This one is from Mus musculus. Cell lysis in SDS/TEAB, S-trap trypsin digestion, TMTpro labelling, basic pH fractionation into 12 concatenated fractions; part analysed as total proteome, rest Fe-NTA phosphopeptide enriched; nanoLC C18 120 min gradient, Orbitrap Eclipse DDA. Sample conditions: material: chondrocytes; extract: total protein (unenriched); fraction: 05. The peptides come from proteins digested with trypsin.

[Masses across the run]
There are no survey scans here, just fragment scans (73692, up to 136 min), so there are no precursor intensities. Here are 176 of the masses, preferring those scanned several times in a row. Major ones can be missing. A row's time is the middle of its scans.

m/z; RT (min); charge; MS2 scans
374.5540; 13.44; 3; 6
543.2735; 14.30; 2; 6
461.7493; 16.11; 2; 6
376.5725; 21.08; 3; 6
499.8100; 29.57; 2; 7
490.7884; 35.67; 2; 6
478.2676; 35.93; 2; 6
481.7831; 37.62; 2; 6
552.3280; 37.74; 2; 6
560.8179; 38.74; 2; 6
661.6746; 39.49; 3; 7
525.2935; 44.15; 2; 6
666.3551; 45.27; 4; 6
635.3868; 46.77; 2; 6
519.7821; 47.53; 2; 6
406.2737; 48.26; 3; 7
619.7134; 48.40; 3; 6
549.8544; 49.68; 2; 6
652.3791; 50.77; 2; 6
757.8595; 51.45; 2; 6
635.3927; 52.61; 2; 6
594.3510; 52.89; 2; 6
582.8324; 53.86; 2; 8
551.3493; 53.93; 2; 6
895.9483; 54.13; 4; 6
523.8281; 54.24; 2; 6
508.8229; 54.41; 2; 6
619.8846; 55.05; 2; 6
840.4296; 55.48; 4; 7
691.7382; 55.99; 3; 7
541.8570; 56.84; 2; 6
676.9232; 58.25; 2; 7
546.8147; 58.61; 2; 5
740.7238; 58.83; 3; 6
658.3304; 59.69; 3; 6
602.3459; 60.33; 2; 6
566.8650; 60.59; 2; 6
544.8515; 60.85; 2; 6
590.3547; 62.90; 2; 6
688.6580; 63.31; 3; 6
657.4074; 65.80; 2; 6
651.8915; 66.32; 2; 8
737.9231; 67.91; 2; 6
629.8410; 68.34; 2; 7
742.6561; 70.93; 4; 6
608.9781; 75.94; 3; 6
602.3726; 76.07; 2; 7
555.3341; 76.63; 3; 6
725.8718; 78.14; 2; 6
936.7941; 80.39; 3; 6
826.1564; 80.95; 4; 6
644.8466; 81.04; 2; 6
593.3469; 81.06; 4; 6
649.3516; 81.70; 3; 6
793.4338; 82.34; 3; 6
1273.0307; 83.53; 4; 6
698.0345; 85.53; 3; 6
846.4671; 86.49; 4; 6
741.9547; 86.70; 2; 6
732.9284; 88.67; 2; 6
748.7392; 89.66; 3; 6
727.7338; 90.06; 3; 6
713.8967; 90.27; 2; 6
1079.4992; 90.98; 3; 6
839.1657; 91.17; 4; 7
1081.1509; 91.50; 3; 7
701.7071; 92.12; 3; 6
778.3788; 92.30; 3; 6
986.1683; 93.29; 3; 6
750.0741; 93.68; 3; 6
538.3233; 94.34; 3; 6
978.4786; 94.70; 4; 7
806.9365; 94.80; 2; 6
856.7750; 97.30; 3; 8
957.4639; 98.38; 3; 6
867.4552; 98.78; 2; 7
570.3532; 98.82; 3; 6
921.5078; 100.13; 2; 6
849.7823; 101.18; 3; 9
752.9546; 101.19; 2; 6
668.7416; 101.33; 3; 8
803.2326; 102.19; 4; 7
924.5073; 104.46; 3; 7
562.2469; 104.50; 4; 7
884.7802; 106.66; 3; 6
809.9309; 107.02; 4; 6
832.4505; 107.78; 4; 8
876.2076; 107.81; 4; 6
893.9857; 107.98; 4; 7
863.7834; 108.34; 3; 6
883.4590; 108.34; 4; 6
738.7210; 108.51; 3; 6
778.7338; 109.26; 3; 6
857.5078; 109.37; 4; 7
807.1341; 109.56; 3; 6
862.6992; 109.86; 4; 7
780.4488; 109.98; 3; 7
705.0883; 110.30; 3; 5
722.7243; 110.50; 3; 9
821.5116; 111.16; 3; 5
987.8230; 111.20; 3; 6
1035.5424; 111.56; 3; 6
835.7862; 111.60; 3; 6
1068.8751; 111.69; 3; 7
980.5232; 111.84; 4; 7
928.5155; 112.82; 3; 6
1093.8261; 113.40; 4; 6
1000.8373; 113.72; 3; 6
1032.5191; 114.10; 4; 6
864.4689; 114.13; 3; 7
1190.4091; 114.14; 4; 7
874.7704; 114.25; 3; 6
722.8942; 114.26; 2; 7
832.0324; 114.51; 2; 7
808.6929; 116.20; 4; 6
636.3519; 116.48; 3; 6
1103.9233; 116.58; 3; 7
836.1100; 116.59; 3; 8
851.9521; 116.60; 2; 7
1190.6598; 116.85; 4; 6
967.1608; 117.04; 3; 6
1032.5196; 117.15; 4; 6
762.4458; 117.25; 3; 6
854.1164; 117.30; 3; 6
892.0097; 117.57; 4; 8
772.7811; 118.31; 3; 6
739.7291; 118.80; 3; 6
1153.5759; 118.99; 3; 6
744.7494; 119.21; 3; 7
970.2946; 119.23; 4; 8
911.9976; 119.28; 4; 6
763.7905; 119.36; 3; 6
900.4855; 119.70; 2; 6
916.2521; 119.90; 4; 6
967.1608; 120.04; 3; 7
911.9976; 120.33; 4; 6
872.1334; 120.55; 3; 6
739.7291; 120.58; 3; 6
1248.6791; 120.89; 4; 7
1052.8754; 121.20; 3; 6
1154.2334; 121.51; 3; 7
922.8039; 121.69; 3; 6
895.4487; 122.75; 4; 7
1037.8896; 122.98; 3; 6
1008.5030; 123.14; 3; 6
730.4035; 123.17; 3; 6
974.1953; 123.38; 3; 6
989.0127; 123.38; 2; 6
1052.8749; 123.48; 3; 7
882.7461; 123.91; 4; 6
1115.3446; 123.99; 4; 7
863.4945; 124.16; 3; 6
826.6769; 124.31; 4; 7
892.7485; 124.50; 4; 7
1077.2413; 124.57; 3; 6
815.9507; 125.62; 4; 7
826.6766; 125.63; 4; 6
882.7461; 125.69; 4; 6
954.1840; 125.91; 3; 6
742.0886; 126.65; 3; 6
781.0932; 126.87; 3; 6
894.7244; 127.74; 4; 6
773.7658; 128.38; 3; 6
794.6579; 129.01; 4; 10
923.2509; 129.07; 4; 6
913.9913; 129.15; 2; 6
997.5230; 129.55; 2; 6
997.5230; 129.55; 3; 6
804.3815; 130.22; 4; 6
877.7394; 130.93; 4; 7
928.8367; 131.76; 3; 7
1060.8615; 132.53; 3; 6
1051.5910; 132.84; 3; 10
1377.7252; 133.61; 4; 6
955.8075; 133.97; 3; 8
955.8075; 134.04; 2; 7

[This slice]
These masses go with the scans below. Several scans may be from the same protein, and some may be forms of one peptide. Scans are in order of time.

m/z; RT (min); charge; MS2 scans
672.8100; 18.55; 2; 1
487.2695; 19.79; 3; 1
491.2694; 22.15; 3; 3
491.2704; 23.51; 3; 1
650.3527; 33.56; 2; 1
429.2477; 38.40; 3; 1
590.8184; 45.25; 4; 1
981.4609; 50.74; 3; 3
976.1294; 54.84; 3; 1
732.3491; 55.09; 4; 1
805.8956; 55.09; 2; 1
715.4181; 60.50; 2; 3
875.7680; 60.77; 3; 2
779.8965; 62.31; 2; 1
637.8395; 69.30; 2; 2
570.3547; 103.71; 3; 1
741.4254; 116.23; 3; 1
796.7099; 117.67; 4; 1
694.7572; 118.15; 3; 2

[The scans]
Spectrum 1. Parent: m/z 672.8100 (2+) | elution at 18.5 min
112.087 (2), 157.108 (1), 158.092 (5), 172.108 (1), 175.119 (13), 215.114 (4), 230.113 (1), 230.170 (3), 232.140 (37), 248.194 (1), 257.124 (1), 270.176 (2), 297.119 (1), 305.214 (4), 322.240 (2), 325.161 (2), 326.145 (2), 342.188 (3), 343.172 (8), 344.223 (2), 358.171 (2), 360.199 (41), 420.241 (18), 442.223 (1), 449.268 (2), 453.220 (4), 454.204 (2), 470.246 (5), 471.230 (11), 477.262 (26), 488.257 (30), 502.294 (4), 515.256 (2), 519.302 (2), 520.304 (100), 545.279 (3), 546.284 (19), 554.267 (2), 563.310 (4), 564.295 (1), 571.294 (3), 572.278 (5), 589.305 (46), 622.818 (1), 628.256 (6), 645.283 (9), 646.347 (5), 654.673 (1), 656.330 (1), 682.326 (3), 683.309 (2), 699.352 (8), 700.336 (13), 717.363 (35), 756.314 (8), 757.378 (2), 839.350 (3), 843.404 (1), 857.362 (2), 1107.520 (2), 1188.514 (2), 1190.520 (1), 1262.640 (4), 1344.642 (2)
Peptide candidates:
* [+304.2071]-DGC[+47.9847]QTQQGR - 90%
Peak assignments: 112.087 immonium R-NH3 | 157.108 y1-H2O | 158.092 y1-NH3 | 175.119 y1 | 215.114 y2-NH3 | 230.113 int(QT) | 232.140 y2 | 257.124 int(QQ) | 305.214 cleaved tag | 342.188 y3-H2O | 343.172 y3-NH3 | 358.171 int(QTQ) | 360.199 y3 | 420.241 b1 | 449.268 a2 | 470.246 y4-H2O | 471.230 y4-NH3 | 477.262 b2 | 488.257 y4 | 571.294 y5-H2O | 572.278 y5-NH3 | 589.305 y5 | 628.256 b3 | 699.352 y6-H2O | 700.336 y6-NH3 | 717.363 y6 | 756.314 b4 | 839.350 b5-H2O | 857.362 b5

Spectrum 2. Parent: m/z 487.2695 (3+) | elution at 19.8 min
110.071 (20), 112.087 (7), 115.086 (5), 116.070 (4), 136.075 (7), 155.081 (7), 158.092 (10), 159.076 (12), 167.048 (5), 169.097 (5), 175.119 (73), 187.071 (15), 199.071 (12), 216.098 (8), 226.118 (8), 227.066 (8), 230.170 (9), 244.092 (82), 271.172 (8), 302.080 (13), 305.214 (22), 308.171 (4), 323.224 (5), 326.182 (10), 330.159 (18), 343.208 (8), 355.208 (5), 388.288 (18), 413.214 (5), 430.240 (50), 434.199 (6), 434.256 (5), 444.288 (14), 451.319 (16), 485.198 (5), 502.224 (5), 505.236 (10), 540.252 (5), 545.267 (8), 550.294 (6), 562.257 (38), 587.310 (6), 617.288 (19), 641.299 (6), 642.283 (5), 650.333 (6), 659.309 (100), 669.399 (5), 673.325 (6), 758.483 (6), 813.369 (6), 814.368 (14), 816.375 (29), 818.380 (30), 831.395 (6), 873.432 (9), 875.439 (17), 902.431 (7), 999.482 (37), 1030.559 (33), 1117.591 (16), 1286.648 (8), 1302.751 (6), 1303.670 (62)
Peptide candidates:
* [+304.2071]-RPAGTQDSPAR - 99%
Peak assignments: 112.087 immonium R-NH3 | 158.092 y1-NH3 | 175.119 y1 | 226.118 int(PAG) | 271.172 b2-NH3^2 | 305.214 cleaved tag | 326.182 y3-NH3 | 343.208 y3 | 413.214 y4-NH3 | 430.240 y4 | 545.267 y5 | 550.294 b8-H2O^2 | 669.399 b4-NH3 | 673.325 y6 | 814.368 y8-NH3 | 831.395 y8 | 902.431 y9 | 999.482 y10 | 1030.559 b7 | 1117.591 b8

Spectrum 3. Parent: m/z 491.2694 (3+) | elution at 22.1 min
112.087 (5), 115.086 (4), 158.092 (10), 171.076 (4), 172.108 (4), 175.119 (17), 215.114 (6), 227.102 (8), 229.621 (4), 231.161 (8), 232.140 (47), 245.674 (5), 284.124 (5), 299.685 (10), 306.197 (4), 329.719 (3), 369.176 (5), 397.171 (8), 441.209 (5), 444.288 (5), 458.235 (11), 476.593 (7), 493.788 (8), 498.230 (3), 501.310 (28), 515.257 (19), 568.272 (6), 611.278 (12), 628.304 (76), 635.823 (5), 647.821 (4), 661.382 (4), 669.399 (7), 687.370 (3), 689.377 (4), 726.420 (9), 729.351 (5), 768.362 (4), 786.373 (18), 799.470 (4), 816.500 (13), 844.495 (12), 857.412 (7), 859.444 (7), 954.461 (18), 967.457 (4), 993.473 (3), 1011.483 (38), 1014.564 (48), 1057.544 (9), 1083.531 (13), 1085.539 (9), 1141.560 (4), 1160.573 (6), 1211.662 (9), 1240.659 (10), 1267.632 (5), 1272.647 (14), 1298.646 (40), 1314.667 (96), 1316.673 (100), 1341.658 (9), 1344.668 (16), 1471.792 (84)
Peptide candidates:
* [+304.2071]-RGPAGTP[+15.9949]GPEGR - 90%
Peak assignments: 112.087 immonium R-NH3 | 158.092 y1-NH3 | 171.076 int(P[+15.9949]G) | 175.119 y1 | 215.114 y2-NH3 | 227.102 int(PE) | 229.621 y4^2 | 231.161 b1^2 | 232.140 y2 | 284.124 int(GPE) | 299.685 b3-NH3^2 | 369.176 int(TP[+15.9949]GP) | 397.171 int(P[+15.9949]GPE) | 441.209 y4-NH3 | 458.235 y4 | 498.230 y5-NH3 | 501.310 b2-NH3 | 515.257 y5 | 611.278 y6-NH3 | 628.304 y6 | 669.399 b4-NH3 | 726.420 b5-NH3 | 729.351 y7 | 768.362 y8-H2O | 786.373 y8 | 816.500 a6 | 844.495 b6 | 857.412 y9 | 954.461 y10 | 993.473 y11-H2O | 1011.483 y11 | 1014.564 b8 | 1240.659 b10 | 1471.792 parent

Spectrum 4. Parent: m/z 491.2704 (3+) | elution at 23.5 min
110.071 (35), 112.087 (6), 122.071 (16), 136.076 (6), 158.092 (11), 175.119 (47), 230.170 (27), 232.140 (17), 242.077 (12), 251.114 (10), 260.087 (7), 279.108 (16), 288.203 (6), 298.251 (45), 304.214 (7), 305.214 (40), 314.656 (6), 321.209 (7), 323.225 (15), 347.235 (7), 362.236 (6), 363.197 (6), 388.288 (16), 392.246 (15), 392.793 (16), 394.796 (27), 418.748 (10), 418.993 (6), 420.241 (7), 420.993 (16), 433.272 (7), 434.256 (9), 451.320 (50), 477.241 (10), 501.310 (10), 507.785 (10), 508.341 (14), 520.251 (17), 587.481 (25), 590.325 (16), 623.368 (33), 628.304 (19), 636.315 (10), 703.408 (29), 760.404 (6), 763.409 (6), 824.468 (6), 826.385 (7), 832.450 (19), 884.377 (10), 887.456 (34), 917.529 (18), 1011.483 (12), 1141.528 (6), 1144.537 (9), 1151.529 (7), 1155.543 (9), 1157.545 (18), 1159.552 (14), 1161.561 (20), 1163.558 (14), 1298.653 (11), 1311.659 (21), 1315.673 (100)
Peptide candidates:
* [+304.2071]-RGPAGTP[+15.9949]GPEGR - 40%
Peak assignments: 112.087 immonium R-NH3 | 158.092 y1-NH3 | 175.119 y1 | 232.140 y2 | 305.214 cleaved tag | 314.656 y6^2 | 501.310 b2-NH3 | 507.785 b8^2 | 628.304 y6 | 1011.483 y11

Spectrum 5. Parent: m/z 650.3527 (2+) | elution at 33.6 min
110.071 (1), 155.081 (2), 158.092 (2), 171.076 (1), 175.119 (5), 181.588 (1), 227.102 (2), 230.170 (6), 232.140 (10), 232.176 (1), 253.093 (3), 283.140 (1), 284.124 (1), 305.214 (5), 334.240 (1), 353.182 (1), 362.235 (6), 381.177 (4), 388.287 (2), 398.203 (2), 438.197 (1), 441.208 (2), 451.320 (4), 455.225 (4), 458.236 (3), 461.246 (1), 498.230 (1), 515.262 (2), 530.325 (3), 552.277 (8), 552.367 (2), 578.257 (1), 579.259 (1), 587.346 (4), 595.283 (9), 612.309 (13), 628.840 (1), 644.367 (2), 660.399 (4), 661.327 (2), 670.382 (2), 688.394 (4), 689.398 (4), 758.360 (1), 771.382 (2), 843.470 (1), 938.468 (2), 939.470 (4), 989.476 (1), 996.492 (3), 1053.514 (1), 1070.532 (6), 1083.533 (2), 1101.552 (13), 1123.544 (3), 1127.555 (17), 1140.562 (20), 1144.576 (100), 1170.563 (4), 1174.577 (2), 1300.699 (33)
Compared with scan 3, this peptide measures about 172.10 Da lighter. The peaks in common include scan 3's y1, y2, y4 and y5.
Peptide candidates:
* [+304.2071]-GPAGTPGPEGR - 99%
Peak assignments: 158.092 y1-NH3 | 175.119 y1 | 232.140 y2 | 305.214 cleaved tag | 334.240 a1 | 362.235 b1 | 441.208 y4-NH3 | 458.236 y4 | 498.230 y5-NH3 | 515.262 y5 | 530.325 b3 | 587.346 b4 | 595.283 y6-NH3 | 612.309 y6 | 660.399 a5 | 670.382 b5-H2O | 688.394 b5 | 938.468 y10

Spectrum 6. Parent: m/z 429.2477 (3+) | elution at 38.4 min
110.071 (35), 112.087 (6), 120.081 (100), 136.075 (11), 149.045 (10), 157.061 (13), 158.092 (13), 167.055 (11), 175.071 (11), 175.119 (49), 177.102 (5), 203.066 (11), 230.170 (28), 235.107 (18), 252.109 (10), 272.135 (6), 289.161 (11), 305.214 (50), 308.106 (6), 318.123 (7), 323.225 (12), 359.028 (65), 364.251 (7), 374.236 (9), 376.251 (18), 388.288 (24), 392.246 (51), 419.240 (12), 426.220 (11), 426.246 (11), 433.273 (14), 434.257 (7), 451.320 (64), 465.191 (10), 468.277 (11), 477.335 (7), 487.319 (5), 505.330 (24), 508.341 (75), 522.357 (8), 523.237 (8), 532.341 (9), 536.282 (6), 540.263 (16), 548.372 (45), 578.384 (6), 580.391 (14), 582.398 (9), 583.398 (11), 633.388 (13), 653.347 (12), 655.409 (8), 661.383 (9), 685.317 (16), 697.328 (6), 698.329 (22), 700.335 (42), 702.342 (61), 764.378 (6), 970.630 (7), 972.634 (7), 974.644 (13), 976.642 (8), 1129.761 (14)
Peptide candidates:
* [+304.2071]-SLQLNHNR - 99%
Peak assignments: 110.071 immonium H | 112.087 immonium R-NH3 | 158.092 y1-NH3 | 175.119 y1 | 272.135 y2-NH3 | 289.161 y2 | 305.214 cleaved tag | 364.251 a1 | 392.246 b1 | 426.220 y3 | 477.335 a2 | 487.319 b2-H2O | 505.330 b2 | 523.237 y4-NH3 | 540.263 y4 | 633.388 b3 | 653.347 y5 | 764.378 y6-NH3

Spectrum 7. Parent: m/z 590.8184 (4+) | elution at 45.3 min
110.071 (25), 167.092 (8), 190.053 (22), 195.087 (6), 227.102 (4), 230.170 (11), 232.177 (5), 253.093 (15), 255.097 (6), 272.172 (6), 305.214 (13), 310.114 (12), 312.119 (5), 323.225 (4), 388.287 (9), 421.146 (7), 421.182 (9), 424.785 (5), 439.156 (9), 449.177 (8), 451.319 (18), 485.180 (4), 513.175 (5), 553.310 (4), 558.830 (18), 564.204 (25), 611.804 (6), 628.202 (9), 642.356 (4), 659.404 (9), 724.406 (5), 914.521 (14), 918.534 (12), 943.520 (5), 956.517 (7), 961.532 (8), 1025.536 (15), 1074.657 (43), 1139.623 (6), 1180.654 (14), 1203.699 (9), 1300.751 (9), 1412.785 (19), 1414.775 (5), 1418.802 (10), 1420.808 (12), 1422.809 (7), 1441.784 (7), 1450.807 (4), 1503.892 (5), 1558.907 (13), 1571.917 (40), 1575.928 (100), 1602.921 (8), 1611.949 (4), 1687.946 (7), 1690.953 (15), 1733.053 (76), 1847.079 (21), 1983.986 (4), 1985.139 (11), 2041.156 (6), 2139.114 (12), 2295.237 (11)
Peptide candidates:
* [+42.0106]-M[+15.9949]EGHDPK[+304.2071]EPEQLRK[+304.2071] - 99%
Peak assignments: 110.071 immonium H | 190.053 b1 | 255.097 b2-CH4SO | 305.214 cleaved tag | 310.114 int(GHD) | 312.119 b3-CH4SO | 424.785 y4^2 | 439.156 int(EGHD) | 449.177 b4-CH4SO | 451.319 y1 | 485.180 a4 | 513.175 b4 | 564.204 b5-CH4SO | 628.202 b5 | 659.404 int(PK[+304.2071]E) | 724.406 y13^3 | 1074.657 y6 | 1203.699 y7 | 1733.053 y9 | 1985.139 y11

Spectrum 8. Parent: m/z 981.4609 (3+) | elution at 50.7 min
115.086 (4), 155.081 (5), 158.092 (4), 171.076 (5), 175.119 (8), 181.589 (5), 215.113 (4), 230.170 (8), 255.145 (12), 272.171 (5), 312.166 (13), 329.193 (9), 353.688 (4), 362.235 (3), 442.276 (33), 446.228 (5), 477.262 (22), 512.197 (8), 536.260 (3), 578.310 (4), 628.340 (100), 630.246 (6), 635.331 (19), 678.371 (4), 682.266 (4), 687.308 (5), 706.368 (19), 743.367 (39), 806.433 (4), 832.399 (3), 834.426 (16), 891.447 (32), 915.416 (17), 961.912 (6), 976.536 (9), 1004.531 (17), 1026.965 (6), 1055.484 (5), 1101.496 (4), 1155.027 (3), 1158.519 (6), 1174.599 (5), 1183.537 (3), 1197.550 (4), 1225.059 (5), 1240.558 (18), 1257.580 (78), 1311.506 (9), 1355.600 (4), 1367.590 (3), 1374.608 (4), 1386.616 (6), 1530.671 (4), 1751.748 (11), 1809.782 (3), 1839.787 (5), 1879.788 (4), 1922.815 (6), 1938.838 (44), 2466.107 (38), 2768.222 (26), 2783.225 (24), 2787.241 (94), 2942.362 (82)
Peptide candidates:
* [+304.2071]-GDTGAQGLP[+15.9949]GPP[+15.9949]GEDGERGDDGEIGPR - 70%
Peak assignments: 155.081 int(GP) | 158.092 y1-NH3 | 171.076 int(P[+15.9949]G) | 175.119 y1 | 255.145 y2-NH3 | 272.171 y2 | 312.166 y3-NH3 | 329.193 y3 | 362.235 b1 | 442.276 y4 | 477.262 b2 | 512.197 int(PP[+15.9949]GED) | 536.260 y10^2 | 578.310 b3 | 628.340 y6 | 635.331 b4 | 678.371 a5 | 706.368 b5 | 743.367 y7 | 806.433 a6 | 834.426 b6 | 891.447 b7 | 915.416 y9 | 976.536 a8 | 1004.531 b8 | 1174.599 b10 | 1183.537 y11-NH3 | 1240.558 y12-NH3 | 1257.580 y12 | 1751.748 y17-NH3 | 1938.838 y19 | 2466.107 y25 | 2942.362 parent

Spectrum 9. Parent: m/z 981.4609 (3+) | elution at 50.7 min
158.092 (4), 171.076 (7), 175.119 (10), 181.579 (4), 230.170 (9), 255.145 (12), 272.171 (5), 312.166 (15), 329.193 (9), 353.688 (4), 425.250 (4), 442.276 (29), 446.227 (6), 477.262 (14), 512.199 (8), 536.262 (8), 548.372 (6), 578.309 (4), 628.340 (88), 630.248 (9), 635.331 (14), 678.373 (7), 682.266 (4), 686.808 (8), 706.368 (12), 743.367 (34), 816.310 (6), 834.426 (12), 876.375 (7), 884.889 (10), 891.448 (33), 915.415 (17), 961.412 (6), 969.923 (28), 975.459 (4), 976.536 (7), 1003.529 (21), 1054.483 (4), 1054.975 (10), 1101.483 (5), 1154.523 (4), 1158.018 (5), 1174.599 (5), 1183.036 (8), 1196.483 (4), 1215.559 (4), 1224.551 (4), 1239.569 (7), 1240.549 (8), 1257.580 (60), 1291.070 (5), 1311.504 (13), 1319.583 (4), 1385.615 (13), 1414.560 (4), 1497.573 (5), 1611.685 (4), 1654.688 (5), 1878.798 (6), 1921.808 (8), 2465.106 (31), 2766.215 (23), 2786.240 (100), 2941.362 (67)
Peptide candidates:
* [+304.2071]-GDTGAQGLP[+15.9949]GPP[+15.9949]GEDGERGDDGEIGPR - 70%
Peak assignments: 158.092 y1-NH3 | 171.076 int(P[+15.9949]G) | 175.119 y1 | 255.145 y2-NH3 | 272.171 y2 | 312.166 y3-NH3 | 329.193 y3 | 425.250 y4-NH3 | 442.276 y4 | 477.262 b2 | 512.199 int(PP[+15.9949]GED) | 536.262 y10^2 | 578.309 b3 | 628.340 y6 | 635.331 b4 | 678.373 a5 | 686.808 y13^2 | 706.368 b5 | 743.367 y7 | 834.426 b6 | 876.375 y17-NH3^2 | 884.889 y17^2 | 891.448 b7 | 915.415 y9 | 961.412 y19-NH3^2 | 969.923 y19^2 | 975.459 parent-H2O^3 | 1054.483 y10-NH3 | 1054.975 y21^2 | 1154.523 y23^2 | 1158.018 b21^2 | 1174.599 b10 | 1183.036 y24^2 | 1224.551 y25-H2O^2 | 1239.569 y12-H2O | 1240.549 y12-NH3 | 1257.580 y12 | 1291.070 y26^2 | 1654.688 y16-NH3 | 1921.808 y19-NH3

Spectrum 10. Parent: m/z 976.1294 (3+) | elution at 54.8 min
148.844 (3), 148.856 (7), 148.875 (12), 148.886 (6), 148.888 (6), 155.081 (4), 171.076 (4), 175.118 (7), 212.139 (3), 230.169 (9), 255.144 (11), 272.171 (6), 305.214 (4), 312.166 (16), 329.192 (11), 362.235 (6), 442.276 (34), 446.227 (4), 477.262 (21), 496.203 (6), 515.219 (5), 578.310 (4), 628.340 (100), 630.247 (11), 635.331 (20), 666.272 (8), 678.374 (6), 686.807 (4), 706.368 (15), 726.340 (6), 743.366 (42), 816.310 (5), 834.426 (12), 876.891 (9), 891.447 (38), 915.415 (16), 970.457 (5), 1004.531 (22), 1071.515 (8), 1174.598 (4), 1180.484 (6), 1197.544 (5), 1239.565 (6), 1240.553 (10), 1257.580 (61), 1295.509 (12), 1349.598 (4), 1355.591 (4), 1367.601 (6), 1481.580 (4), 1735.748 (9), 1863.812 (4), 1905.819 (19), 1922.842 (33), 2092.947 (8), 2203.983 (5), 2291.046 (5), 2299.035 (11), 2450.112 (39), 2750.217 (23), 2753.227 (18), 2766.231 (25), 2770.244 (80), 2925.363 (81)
Peptide candidates:
* [+304.2071]-GDTGAQGLP[+15.9949]GPPGEDGERGDDGEIGPR - 75%
Peak assignments: 155.081 int(GP) | 171.076 int(P[+15.9949]G) | 175.118 y1 | 255.144 y2-NH3 | 272.171 y2 | 305.214 cleaved tag | 312.166 y3-NH3 | 329.192 y3 | 362.235 b1 | 442.276 y4 | 477.262 b2 | 496.203 int(PPGED) | 578.310 b3 | 628.340 y6 | 635.331 b4 | 678.374 a5 | 686.807 y13^2 | 706.368 b5 | 726.340 y7-NH3 | 743.366 y7 | 834.426 b6 | 876.891 y17^2 | 891.447 b7 | 915.415 y9 | 970.457 parent-NH3^3 | 1004.531 b8 | 1071.515 y10 | 1174.598 b10 | 1239.565 y12-H2O | 1240.553 y12-NH3 | 1257.580 y12 | 1355.591 y13-NH3 | 1735.748 y17-NH3 | 1905.819 y19-NH3 | 1922.842 y19 | 2092.947 y21 | 2203.983 y22-NH3 | 2299.035 b21 | 2450.112 y25

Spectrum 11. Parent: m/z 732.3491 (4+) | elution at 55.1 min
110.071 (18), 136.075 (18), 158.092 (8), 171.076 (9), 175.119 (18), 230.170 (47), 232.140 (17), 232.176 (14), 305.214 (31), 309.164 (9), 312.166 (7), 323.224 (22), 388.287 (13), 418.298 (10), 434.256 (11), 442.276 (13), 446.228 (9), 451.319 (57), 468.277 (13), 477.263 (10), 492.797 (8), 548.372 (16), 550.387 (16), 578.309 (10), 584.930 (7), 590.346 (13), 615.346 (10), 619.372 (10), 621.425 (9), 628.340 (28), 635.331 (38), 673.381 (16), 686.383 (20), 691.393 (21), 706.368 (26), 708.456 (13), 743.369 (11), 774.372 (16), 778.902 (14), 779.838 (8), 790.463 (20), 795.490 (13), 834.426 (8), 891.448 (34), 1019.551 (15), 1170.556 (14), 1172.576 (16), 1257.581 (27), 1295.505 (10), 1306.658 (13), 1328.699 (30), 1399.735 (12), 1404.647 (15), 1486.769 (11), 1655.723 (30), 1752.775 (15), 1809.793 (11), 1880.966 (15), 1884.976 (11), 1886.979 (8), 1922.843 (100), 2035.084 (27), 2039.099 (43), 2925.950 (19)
Peptide candidates:
* [+304.2071]-GDTGAQGLP[+15.9949]GPPGEDGERGDDGEIGPR - 80%
* [+304.2071]-GDTGAQGLPGPP[+15.9949]GEDGERGDDGEIGPR - 5%
Peak assignments for the leading candidate: 158.092 y1-NH3 | 175.119 y1 | 305.214 cleaved tag | 312.166 y3-NH3 | 442.276 y4 | 477.263 b2 | 578.309 b3 | 584.930 y17^3 | 628.340 y6 | 635.331 b4 | 706.368 b5 | 743.369 y7 | 779.838 y15^2 | 834.426 b6 | 891.448 b7 | 1257.581 y12 | 1655.723 y16 | 1752.775 y17 | 1809.793 y18 | 1922.843 y19

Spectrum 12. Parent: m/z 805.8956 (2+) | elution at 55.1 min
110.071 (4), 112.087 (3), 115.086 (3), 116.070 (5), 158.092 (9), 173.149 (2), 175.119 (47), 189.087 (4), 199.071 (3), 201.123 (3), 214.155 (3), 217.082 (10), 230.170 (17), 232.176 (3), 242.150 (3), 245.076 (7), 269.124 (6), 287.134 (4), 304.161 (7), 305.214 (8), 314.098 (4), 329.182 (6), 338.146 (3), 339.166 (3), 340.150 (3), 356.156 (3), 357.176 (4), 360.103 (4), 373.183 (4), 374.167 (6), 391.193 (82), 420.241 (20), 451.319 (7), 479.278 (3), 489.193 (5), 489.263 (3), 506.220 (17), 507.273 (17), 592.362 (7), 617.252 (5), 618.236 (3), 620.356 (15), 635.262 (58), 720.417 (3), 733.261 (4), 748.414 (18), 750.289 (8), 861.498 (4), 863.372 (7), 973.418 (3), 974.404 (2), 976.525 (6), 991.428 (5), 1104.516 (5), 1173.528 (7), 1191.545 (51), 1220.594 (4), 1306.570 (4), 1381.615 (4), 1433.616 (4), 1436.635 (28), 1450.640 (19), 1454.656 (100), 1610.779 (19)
Peptide candidates:
* [+304.2071]-DSIQLDEDSER - 99%
Peak assignments: 112.087 immonium R-NH3 | 158.092 y1-NH3 | 175.119 y1 | 189.087 int(SE-CO) | 199.071 int(SE-H2O) | 201.123 int(SI) | 214.155 int(IQ-CO) | 217.082 int(SE) | 242.150 int(IQ) | 245.076 int(DE) | 287.134 y2-NH3 | 304.161 y2 | 305.214 cleaved tag | 329.182 int(SIQ) | 357.176 int(QLD) | 360.103 int(DED) | 373.183 y3-H2O | 374.167 y3-NH3 | 391.193 y3 | 420.241 b1 | 479.278 a2 | 489.193 y4-NH3 | 489.263 b2-H2O | 506.220 y4 | 507.273 b2 | 592.362 a3 | 617.252 y5-H2O | 618.236 y5-NH3 | 620.356 b3 | 635.262 y5 | 720.417 a4 | 733.261 y6-NH3 | 748.414 b4 | 750.289 y6 | 861.498 b5 | 863.372 y7 | 973.418 y8-H2O | 974.404 y8-NH3 | 976.525 b6 | 991.428 y8 | 1104.516 y9 | 1173.528 y10-H2O | 1191.545 y10 | 1220.594 b8 | 1610.779 parent

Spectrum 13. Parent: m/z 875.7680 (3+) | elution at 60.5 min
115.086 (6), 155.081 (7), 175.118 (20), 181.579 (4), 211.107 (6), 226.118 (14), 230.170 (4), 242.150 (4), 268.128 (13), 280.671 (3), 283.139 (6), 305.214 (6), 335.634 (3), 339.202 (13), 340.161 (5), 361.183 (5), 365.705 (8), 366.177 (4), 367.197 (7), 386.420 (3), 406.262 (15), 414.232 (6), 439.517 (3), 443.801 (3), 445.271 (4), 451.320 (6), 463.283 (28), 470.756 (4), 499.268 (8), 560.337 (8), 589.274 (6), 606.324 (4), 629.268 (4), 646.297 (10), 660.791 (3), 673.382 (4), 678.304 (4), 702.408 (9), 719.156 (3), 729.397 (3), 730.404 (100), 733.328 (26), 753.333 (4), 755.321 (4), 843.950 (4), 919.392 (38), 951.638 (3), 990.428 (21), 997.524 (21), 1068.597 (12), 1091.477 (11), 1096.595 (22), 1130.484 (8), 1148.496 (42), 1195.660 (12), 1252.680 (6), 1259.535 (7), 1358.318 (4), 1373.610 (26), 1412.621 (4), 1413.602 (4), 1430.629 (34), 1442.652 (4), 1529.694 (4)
Peptide candidates:
* [+304.2071]-TGPP[+15.9949]GPP[+15.9949]GVVGPQGTAGESGPMGER - 75%
Peak assignments: 155.081 int(GP) | 175.118 y1 | 211.107 int(PP[+15.9949]) | 226.118 int(PQ) | 268.128 int(GPP[+15.9949]) | 283.139 int(GPQ) | 305.214 cleaved tag | 340.161 int(GPQG) | 361.183 y3 | 367.197 int(PP[+15.9949]GV) | 406.262 b1 | 445.271 b2-H2O | 463.283 b2 | 560.337 b3 | 589.274 y5 | 629.268 y6-NH3 | 646.297 y6 | 673.382 b4 | 678.304 y14-H2O^2 | 702.408 a5 | 730.404 b5 | 733.328 y7 | 919.392 y9 | 990.428 y10 | 997.524 b8 | 1068.597 a9 | 1091.477 y11 | 1096.595 b9 | 1130.484 y12-H2O | 1148.496 y12 | 1195.660 b10 | 1252.680 b11 | 1259.535 y13-NH3 | 1373.610 y14 | 1412.621 y15-H2O | 1413.602 y15-NH3 | 1430.629 y15 | 1529.694 y16

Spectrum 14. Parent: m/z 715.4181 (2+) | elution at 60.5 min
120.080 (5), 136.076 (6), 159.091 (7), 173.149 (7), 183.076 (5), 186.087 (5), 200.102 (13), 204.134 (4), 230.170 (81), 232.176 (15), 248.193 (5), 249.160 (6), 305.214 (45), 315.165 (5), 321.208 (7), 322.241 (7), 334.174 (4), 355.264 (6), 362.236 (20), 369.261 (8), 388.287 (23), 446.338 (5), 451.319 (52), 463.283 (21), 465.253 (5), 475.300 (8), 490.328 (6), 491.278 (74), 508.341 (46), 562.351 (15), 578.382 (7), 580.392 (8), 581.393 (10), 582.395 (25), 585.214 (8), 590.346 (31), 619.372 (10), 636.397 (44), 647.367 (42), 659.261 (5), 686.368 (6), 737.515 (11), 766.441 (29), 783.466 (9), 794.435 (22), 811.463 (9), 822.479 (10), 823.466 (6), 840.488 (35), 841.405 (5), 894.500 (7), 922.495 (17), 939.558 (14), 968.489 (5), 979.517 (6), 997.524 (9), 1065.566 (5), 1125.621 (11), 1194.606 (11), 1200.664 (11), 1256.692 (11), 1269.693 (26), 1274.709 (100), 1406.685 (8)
Peptide candidates:
* [+304.2071]-GEVGFQGK[+304.2071] - 99%
Peak assignments: 120.080 immonium F | 186.087 int(QG) | 305.214 cleaved tag | 362.236 b1 | 451.319 y1 | 463.283 a2 | 490.328 y2-H2O | 491.278 b2 | 508.341 y2 | 562.351 a3 | 590.346 b3 | 619.372 y3-NH3 | 636.397 y3 | 647.367 b4 | 766.441 y4-NH3 | 783.466 y4 | 794.435 b5 | 823.466 y5-NH3 | 840.488 y5 | 894.500 a6 | 922.495 b6 | 939.558 y6 | 979.517 b7

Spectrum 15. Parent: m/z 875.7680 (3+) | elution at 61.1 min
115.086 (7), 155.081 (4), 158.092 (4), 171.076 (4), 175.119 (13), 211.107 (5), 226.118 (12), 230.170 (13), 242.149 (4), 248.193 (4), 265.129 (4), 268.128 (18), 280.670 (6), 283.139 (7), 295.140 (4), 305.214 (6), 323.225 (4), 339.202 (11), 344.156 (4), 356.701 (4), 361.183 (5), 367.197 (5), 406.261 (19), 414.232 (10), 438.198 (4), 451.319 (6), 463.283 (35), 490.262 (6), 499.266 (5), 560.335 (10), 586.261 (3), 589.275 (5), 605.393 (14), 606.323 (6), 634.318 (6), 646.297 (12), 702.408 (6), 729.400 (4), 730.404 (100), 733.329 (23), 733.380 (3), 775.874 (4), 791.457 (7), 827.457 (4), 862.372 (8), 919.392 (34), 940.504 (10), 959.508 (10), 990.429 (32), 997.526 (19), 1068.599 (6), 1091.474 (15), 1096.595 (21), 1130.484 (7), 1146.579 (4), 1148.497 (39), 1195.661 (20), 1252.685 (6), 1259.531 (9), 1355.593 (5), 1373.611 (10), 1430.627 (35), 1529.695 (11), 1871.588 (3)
Peptide candidates:
* [+304.2071]-TGPP[+15.9949]GPP[+15.9949]GVVGPQGTAGESGPMGER - 75%
Peak assignments: 155.081 int(GP) | 158.092 y1-NH3 | 171.076 int(P[+15.9949]G) | 175.119 y1 | 211.107 int(PP[+15.9949]) | 226.118 int(PQ) | 268.128 int(GPP[+15.9949]) | 283.139 int(GPQ) | 295.140 y5^2 | 305.214 cleaved tag | 344.156 y3-NH3 | 361.183 y3 | 367.197 int(PP[+15.9949]GV) | 406.261 b1 | 438.198 int(P[+15.9949]GPP[+15.9949]G) | 463.283 b2 | 560.335 b3 | 589.275 y5 | 646.297 y6 | 702.408 a5 | 730.404 b5 | 733.329 y7 | 827.457 b6 | 862.372 y8 | 919.392 y9 | 940.504 b7 | 990.429 y10 | 997.526 b8 | 1068.599 a9 | 1091.474 y11 | 1096.595 b9 | 1130.484 y12-H2O | 1148.497 y12 | 1195.661 b10 | 1252.685 b11 | 1259.531 y13-NH3 | 1355.593 y14-H2O | 1373.611 y14 | 1430.627 y15 | 1529.695 y16

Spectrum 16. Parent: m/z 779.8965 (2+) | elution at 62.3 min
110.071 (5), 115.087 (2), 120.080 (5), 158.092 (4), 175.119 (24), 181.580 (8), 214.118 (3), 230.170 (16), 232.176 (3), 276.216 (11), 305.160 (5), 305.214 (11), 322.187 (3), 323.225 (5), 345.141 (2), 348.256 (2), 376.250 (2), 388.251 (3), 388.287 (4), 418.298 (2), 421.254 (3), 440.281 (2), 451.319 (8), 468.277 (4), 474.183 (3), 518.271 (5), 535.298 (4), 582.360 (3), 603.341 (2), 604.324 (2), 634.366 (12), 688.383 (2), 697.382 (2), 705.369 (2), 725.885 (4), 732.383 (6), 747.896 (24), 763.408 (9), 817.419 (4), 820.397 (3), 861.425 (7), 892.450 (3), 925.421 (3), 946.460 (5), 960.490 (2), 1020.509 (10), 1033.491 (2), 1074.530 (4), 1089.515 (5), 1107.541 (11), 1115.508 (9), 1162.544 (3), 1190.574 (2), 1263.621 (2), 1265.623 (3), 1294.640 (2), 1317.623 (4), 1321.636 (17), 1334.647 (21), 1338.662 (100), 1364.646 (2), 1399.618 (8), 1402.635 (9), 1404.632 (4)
Peptide candidates:
* [+304.2071]-M[+15.9949]SQEEVNVFR - 99%
Peak assignments: 120.080 immonium F | 158.092 y1-NH3 | 175.119 y1 | 305.160 y2-NH3 | 305.214 cleaved tag | 322.187 y2 | 345.141 int(SQE) | 421.254 y3 | 474.183 int(SQEE) | 518.271 y4-NH3 | 535.298 y4 | 603.341 b3-CH4SO | 634.366 y5 | 732.383 b4-CH4SO | 747.896 parent-CH4SO^2 | 763.408 y6 | 861.425 b5-CH4SO | 892.450 y7 | 925.421 b5 | 960.490 b6-CH4SO | 1020.509 y8 | 1074.530 b7-CH4SO | 1107.541 y9

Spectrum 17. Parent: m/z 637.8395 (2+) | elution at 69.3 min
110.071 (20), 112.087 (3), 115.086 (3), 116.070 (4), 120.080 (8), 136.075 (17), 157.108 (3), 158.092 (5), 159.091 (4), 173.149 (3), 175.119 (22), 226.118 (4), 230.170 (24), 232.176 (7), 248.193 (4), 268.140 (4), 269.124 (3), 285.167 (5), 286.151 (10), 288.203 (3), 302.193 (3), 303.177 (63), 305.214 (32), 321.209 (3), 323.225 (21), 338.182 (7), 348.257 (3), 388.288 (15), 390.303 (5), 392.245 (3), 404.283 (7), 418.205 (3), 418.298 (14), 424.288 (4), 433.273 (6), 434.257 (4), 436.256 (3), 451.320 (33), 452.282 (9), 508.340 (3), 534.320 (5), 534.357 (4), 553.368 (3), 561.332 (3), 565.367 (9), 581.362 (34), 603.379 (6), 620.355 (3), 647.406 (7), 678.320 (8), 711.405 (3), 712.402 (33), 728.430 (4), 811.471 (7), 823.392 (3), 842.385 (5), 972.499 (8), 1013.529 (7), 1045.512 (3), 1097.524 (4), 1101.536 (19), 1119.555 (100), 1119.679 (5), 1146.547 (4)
Peptide candidates:
* [+304.2071]-FLYEDQR - 99%
Peak assignments: 112.087 immonium R-NH3 | 120.080 immonium F | 136.075 immonium Y | 157.108 y1-H2O | 158.092 y1-NH3 | 175.119 y1 | 285.167 y2-H2O | 286.151 y2-NH3 | 303.177 y2 | 305.214 cleaved tag | 418.205 y3 | 424.288 a1 | 452.282 b1 | 565.367 b2 | 728.430 b3 | 823.392 y6 | 972.499 b5

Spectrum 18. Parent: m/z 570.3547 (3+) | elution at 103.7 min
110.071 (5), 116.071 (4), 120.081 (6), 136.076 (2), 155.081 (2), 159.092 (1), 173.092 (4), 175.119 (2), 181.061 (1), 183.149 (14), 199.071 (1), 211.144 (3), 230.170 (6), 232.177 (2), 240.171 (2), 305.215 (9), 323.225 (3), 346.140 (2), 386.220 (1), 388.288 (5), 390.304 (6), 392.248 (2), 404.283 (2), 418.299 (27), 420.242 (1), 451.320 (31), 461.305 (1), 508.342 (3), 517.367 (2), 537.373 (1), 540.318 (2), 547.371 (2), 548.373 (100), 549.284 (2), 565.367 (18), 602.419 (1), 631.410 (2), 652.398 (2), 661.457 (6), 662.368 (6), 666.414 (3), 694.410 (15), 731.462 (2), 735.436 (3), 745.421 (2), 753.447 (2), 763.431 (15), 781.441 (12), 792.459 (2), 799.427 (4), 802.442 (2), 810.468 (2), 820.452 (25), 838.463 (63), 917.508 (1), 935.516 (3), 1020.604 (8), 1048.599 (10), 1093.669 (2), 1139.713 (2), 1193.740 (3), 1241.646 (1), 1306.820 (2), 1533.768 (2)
Peptide candidates:
* [+304.2071]-IFESGPILPK[+304.2071] - 99%
Peak assignments: 120.081 immonium F | 155.081 int(GP) | 183.149 int(PI-CO) | 211.144 int(PI) | 305.215 cleaved tag | 390.304 a1 | 418.299 b1 | 451.320 y1 | 537.373 a2 | 548.373 y2 | 565.367 b2 | 661.457 y3 | 666.414 a3 | 694.410 b3 | 753.447 a4 | 763.431 b4-H2O | 781.441 b4 | 810.468 a5 | 820.452 b5-H2O | 838.463 b5 | 917.508 b6-H2O | 935.516 b6 | 1020.604 a7 | 1048.599 b7

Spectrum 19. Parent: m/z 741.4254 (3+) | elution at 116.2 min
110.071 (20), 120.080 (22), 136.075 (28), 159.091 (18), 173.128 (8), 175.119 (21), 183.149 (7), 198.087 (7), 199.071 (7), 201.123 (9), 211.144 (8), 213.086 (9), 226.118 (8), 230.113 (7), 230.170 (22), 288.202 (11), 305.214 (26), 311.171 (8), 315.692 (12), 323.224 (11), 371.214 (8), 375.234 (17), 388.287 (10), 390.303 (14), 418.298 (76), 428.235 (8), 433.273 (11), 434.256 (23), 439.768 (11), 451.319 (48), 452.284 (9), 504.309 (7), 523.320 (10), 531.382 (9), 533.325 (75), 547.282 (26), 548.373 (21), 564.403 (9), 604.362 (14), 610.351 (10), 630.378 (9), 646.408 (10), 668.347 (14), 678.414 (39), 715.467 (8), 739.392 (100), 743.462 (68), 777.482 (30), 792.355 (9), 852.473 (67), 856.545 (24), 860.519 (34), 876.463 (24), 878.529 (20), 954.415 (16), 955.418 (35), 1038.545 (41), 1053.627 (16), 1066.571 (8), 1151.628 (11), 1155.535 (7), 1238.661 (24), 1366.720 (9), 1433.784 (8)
Peptide candidates:
* [+304.2071]-EVPLLQSLWLAHNEIR - 99%
Peak assignments: 110.071 immonium H | 159.091 immonium W | 173.128 int(SL-CO) | 175.119 y1 | 183.149 int(PL-CO) | 201.123 int(SL) | 211.144 int(PL) | 288.202 y2 | 305.214 cleaved tag | 434.256 b1 | 452.284 int(PLLQ) | 533.325 b2 | 630.378 b3 | 668.347 y5 | 715.467 a4 | 743.462 b4 | 852.473 y7 | 856.545 b5 | 1038.545 y8 | 1053.627 b7-H2O | 1151.628 y9 | 1238.661 y10 | 1366.720 y11
Likely co-fragmented peptide: [+304.2071]-FASEIVDTVYEDGDSIR (3+), giving 375.234 y3 | 523.320 b2 | 547.282 y5 | 610.351 b3 | 739.392 b4 | 954.415 y8 | 1066.571 b7

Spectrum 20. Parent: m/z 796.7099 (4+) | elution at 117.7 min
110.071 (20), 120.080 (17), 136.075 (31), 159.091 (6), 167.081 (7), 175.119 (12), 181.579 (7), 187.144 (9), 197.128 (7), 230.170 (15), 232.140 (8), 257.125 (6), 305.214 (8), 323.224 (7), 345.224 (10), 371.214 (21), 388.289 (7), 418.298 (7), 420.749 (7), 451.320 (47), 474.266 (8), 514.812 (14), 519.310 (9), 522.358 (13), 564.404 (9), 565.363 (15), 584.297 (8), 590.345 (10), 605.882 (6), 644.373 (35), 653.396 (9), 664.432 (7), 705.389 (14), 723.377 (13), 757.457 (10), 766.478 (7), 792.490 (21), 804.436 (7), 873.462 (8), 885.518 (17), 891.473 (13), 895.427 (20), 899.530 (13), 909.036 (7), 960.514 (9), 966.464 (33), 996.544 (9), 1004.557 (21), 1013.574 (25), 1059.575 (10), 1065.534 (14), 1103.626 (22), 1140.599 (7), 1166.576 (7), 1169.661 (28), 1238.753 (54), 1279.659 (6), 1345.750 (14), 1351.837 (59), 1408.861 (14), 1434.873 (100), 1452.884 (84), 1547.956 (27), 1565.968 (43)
Peptide candidates:
* [+304.2071]-TRPGLQAPLLTLYSAQGVQQLGLELGR - 99%
Peak assignments: 136.075 immonium Y | 175.119 y1 | 232.140 y2 | 257.125 int(QQ) | 305.214 cleaved tag | 345.224 y3 | 474.266 y4 | 514.812 b7^2 | 644.373 y6 | 757.457 y7 | 885.518 y8 | 899.530 b14-H2O^2 | 996.544 y9-NH3 | 1013.574 y9 | 1169.661 y11 | 1238.753 b9 | 1351.837 b10 | 1434.873 b11-H2O | 1452.884 b11 | 1547.956 b12-H2O | 1565.968 b12

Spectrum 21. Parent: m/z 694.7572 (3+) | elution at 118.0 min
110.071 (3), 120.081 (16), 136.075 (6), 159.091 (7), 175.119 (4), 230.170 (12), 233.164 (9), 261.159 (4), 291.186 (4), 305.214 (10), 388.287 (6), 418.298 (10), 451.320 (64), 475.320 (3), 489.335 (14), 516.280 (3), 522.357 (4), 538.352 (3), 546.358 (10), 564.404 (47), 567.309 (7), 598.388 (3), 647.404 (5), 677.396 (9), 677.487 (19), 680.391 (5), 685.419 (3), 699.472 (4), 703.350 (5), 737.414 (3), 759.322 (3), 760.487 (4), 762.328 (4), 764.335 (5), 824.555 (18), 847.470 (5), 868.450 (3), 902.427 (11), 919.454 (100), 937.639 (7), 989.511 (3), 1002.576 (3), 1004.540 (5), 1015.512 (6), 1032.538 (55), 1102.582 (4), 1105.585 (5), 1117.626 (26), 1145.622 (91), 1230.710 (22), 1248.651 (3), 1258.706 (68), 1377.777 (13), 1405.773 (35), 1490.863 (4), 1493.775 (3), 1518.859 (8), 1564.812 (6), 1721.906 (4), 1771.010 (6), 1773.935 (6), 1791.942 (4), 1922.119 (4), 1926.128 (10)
Peptide candidates:
* [+304.2071]-RDNNDLLLFILK[+304.2071] - 99%
Peak assignments: 120.081 immonium F | 233.164 int(LF-CO) | 261.159 int(LF) | 305.214 cleaved tag | 451.320 y1 | 564.404 y2 | 677.487 y3 | 824.555 y4 | 902.427 b5-NH3 | 919.454 b5 | 937.639 y5 | 1004.540 a6 | 1015.512 b6-NH3 | 1032.538 b6 | 1117.626 a7 | 1145.622 b7 | 1230.710 a8 | 1258.706 b8 | 1377.777 a9 | 1405.773 b9 | 1490.863 a10 | 1518.859 b10

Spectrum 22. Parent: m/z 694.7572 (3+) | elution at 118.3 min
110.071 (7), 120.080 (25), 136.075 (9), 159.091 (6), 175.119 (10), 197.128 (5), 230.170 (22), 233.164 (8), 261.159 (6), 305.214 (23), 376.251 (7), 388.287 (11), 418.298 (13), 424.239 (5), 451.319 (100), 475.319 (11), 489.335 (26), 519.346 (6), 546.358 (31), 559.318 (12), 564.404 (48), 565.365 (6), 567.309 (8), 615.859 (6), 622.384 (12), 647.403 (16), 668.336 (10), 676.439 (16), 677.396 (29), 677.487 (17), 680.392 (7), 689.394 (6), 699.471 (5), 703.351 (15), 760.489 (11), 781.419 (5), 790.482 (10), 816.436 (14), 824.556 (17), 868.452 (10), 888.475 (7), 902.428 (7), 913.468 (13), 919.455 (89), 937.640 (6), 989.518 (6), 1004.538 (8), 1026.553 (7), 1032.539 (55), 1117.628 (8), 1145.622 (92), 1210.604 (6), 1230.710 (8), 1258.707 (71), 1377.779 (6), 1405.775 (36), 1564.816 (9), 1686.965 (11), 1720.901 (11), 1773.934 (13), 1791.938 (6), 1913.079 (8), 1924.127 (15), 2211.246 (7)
The same precursor as scan 21 and at about the same time. Recurring here: scan 21's b7, b8, b9, y1, y2, y3, y4 and y5.
Peptide candidates:
* [+304.2071]-RDNNDLLLFILK[+304.2071] - 99%
Peak assignments: 120.080 immonium F | 233.164 int(LF-CO) | 261.159 int(LF) | 305.214 cleaved tag | 451.319 y1 | 559.318 b2-NH3 | 564.404 y2 | 677.487 y3 | 824.556 y4 | 902.428 b5-NH3 | 919.455 b5 | 937.640 y5 | 1004.538 a6 | 1032.539 b6 | 1117.628 a7 | 1145.622 b7 | 1230.710 a8 | 1258.707 b8 | 1377.779 a9 | 1405.775 b9
Likely co-fragmented peptide: [+304.2071]-TLQLLNDLSIGYSSVR (3+), giving 175.119 y1 | 519.346 b2 | 647.403 b3 | 668.336 y6 | 760.489 b4 | 781.419 y7 | 868.452 y8 | 1210.604 y11

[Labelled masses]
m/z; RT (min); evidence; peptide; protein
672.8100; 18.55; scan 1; [+304.2071]-DGC[+47.9847]QTQQGR; Col11a2
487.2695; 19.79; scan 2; [+304.2071]-RPAGTQDSPAR; Col11a2
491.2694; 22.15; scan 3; [+304.2071]-RGPAGTP[+15.9949]GPEGR; Col11a2
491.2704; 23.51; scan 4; [+304.2071]-RGPAGTP[+15.9949]GPEGR (only a guess); Col11a2, if the peptide is right
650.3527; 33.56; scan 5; [+304.2071]-GPAGTPGPEGR; Col11a2
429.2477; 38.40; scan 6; [+304.2071]-SLQLNHNR; Islr
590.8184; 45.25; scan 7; [+42.0106]-M[+15.9949]EGHDPK[+304.2071]EPEQLRK[+304.2071]; Heterogeneous nuclear ribonucleoprotein A3 (B2RXM2)
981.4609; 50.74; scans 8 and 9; [+304.2071]-GDTGAQGLP[+15.9949]GPP[+15.9949]GEDGERGDDGEIGPR (uncertain); Col11a2, if the peptide is right
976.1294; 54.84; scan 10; [+304.2071]-GDTGAQGLP[+15.9949]GPPGEDGERGDDGEIGPR (uncertain); Col11a2, if the peptide is right
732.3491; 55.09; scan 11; [+304.2071]-GDTGAQGLP[+15.9949]GPPGEDGERGDDGEIGPR (site uncertain); Col11a2
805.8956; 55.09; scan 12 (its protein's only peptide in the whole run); [+304.2071]-DSIQLDEDSER; Cand2 (rests on one peptide)
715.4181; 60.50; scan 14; [+304.2071]-GEVGFQGK[+304.2071]; Col11a2
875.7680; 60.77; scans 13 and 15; [+304.2071]-TGPP[+15.9949]GPP[+15.9949]GVVGPQGTAGESGPMGER (uncertain); Col11a2, if the peptide is right
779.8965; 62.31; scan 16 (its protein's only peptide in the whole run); [+304.2071]-M[+15.9949]SQEEVNVFR; Ddx46 (rests on one peptide)
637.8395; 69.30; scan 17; [+304.2071]-FLYEDQR; Col11a2
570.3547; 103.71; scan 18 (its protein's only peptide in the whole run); [+304.2071]-IFESGPILPK[+304.2071]; Tpx2 (rests on one peptide)
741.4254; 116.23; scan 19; [+304.2071]-EVPLLQSLWLAHNEIR; Islr
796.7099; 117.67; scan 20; [+304.2071]-TRPGLQAPLLTLYSAQGVQQLGLELGR; Col11a2
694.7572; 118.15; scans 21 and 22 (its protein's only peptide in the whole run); [+304.2071]-RDNNDLLLFILK[+304.2071]; Mcm2 (rests on one peptide)

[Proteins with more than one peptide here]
- Scans 1, 2, 3, 5, 11, 14, 17 and 20: 8 peptides of Collagen alpha-2(XI) chain (Col11a2, Q64739). These scans cover residues 92-118, 122-128, 574-600, 910-917, 1320-1331, 1559-1569 and 1687-1695 of its 1736 residues. Scans 4, 8, 9, 10, 13 and 15 may belong here too.
- Scans 6 and 19: 2 peptides of Immunoglobulin superfamily containing leucine-rich repeat protein (Islr, Q6GU68). These scans cover residues 72-87 and 150-157 of its 428 residues.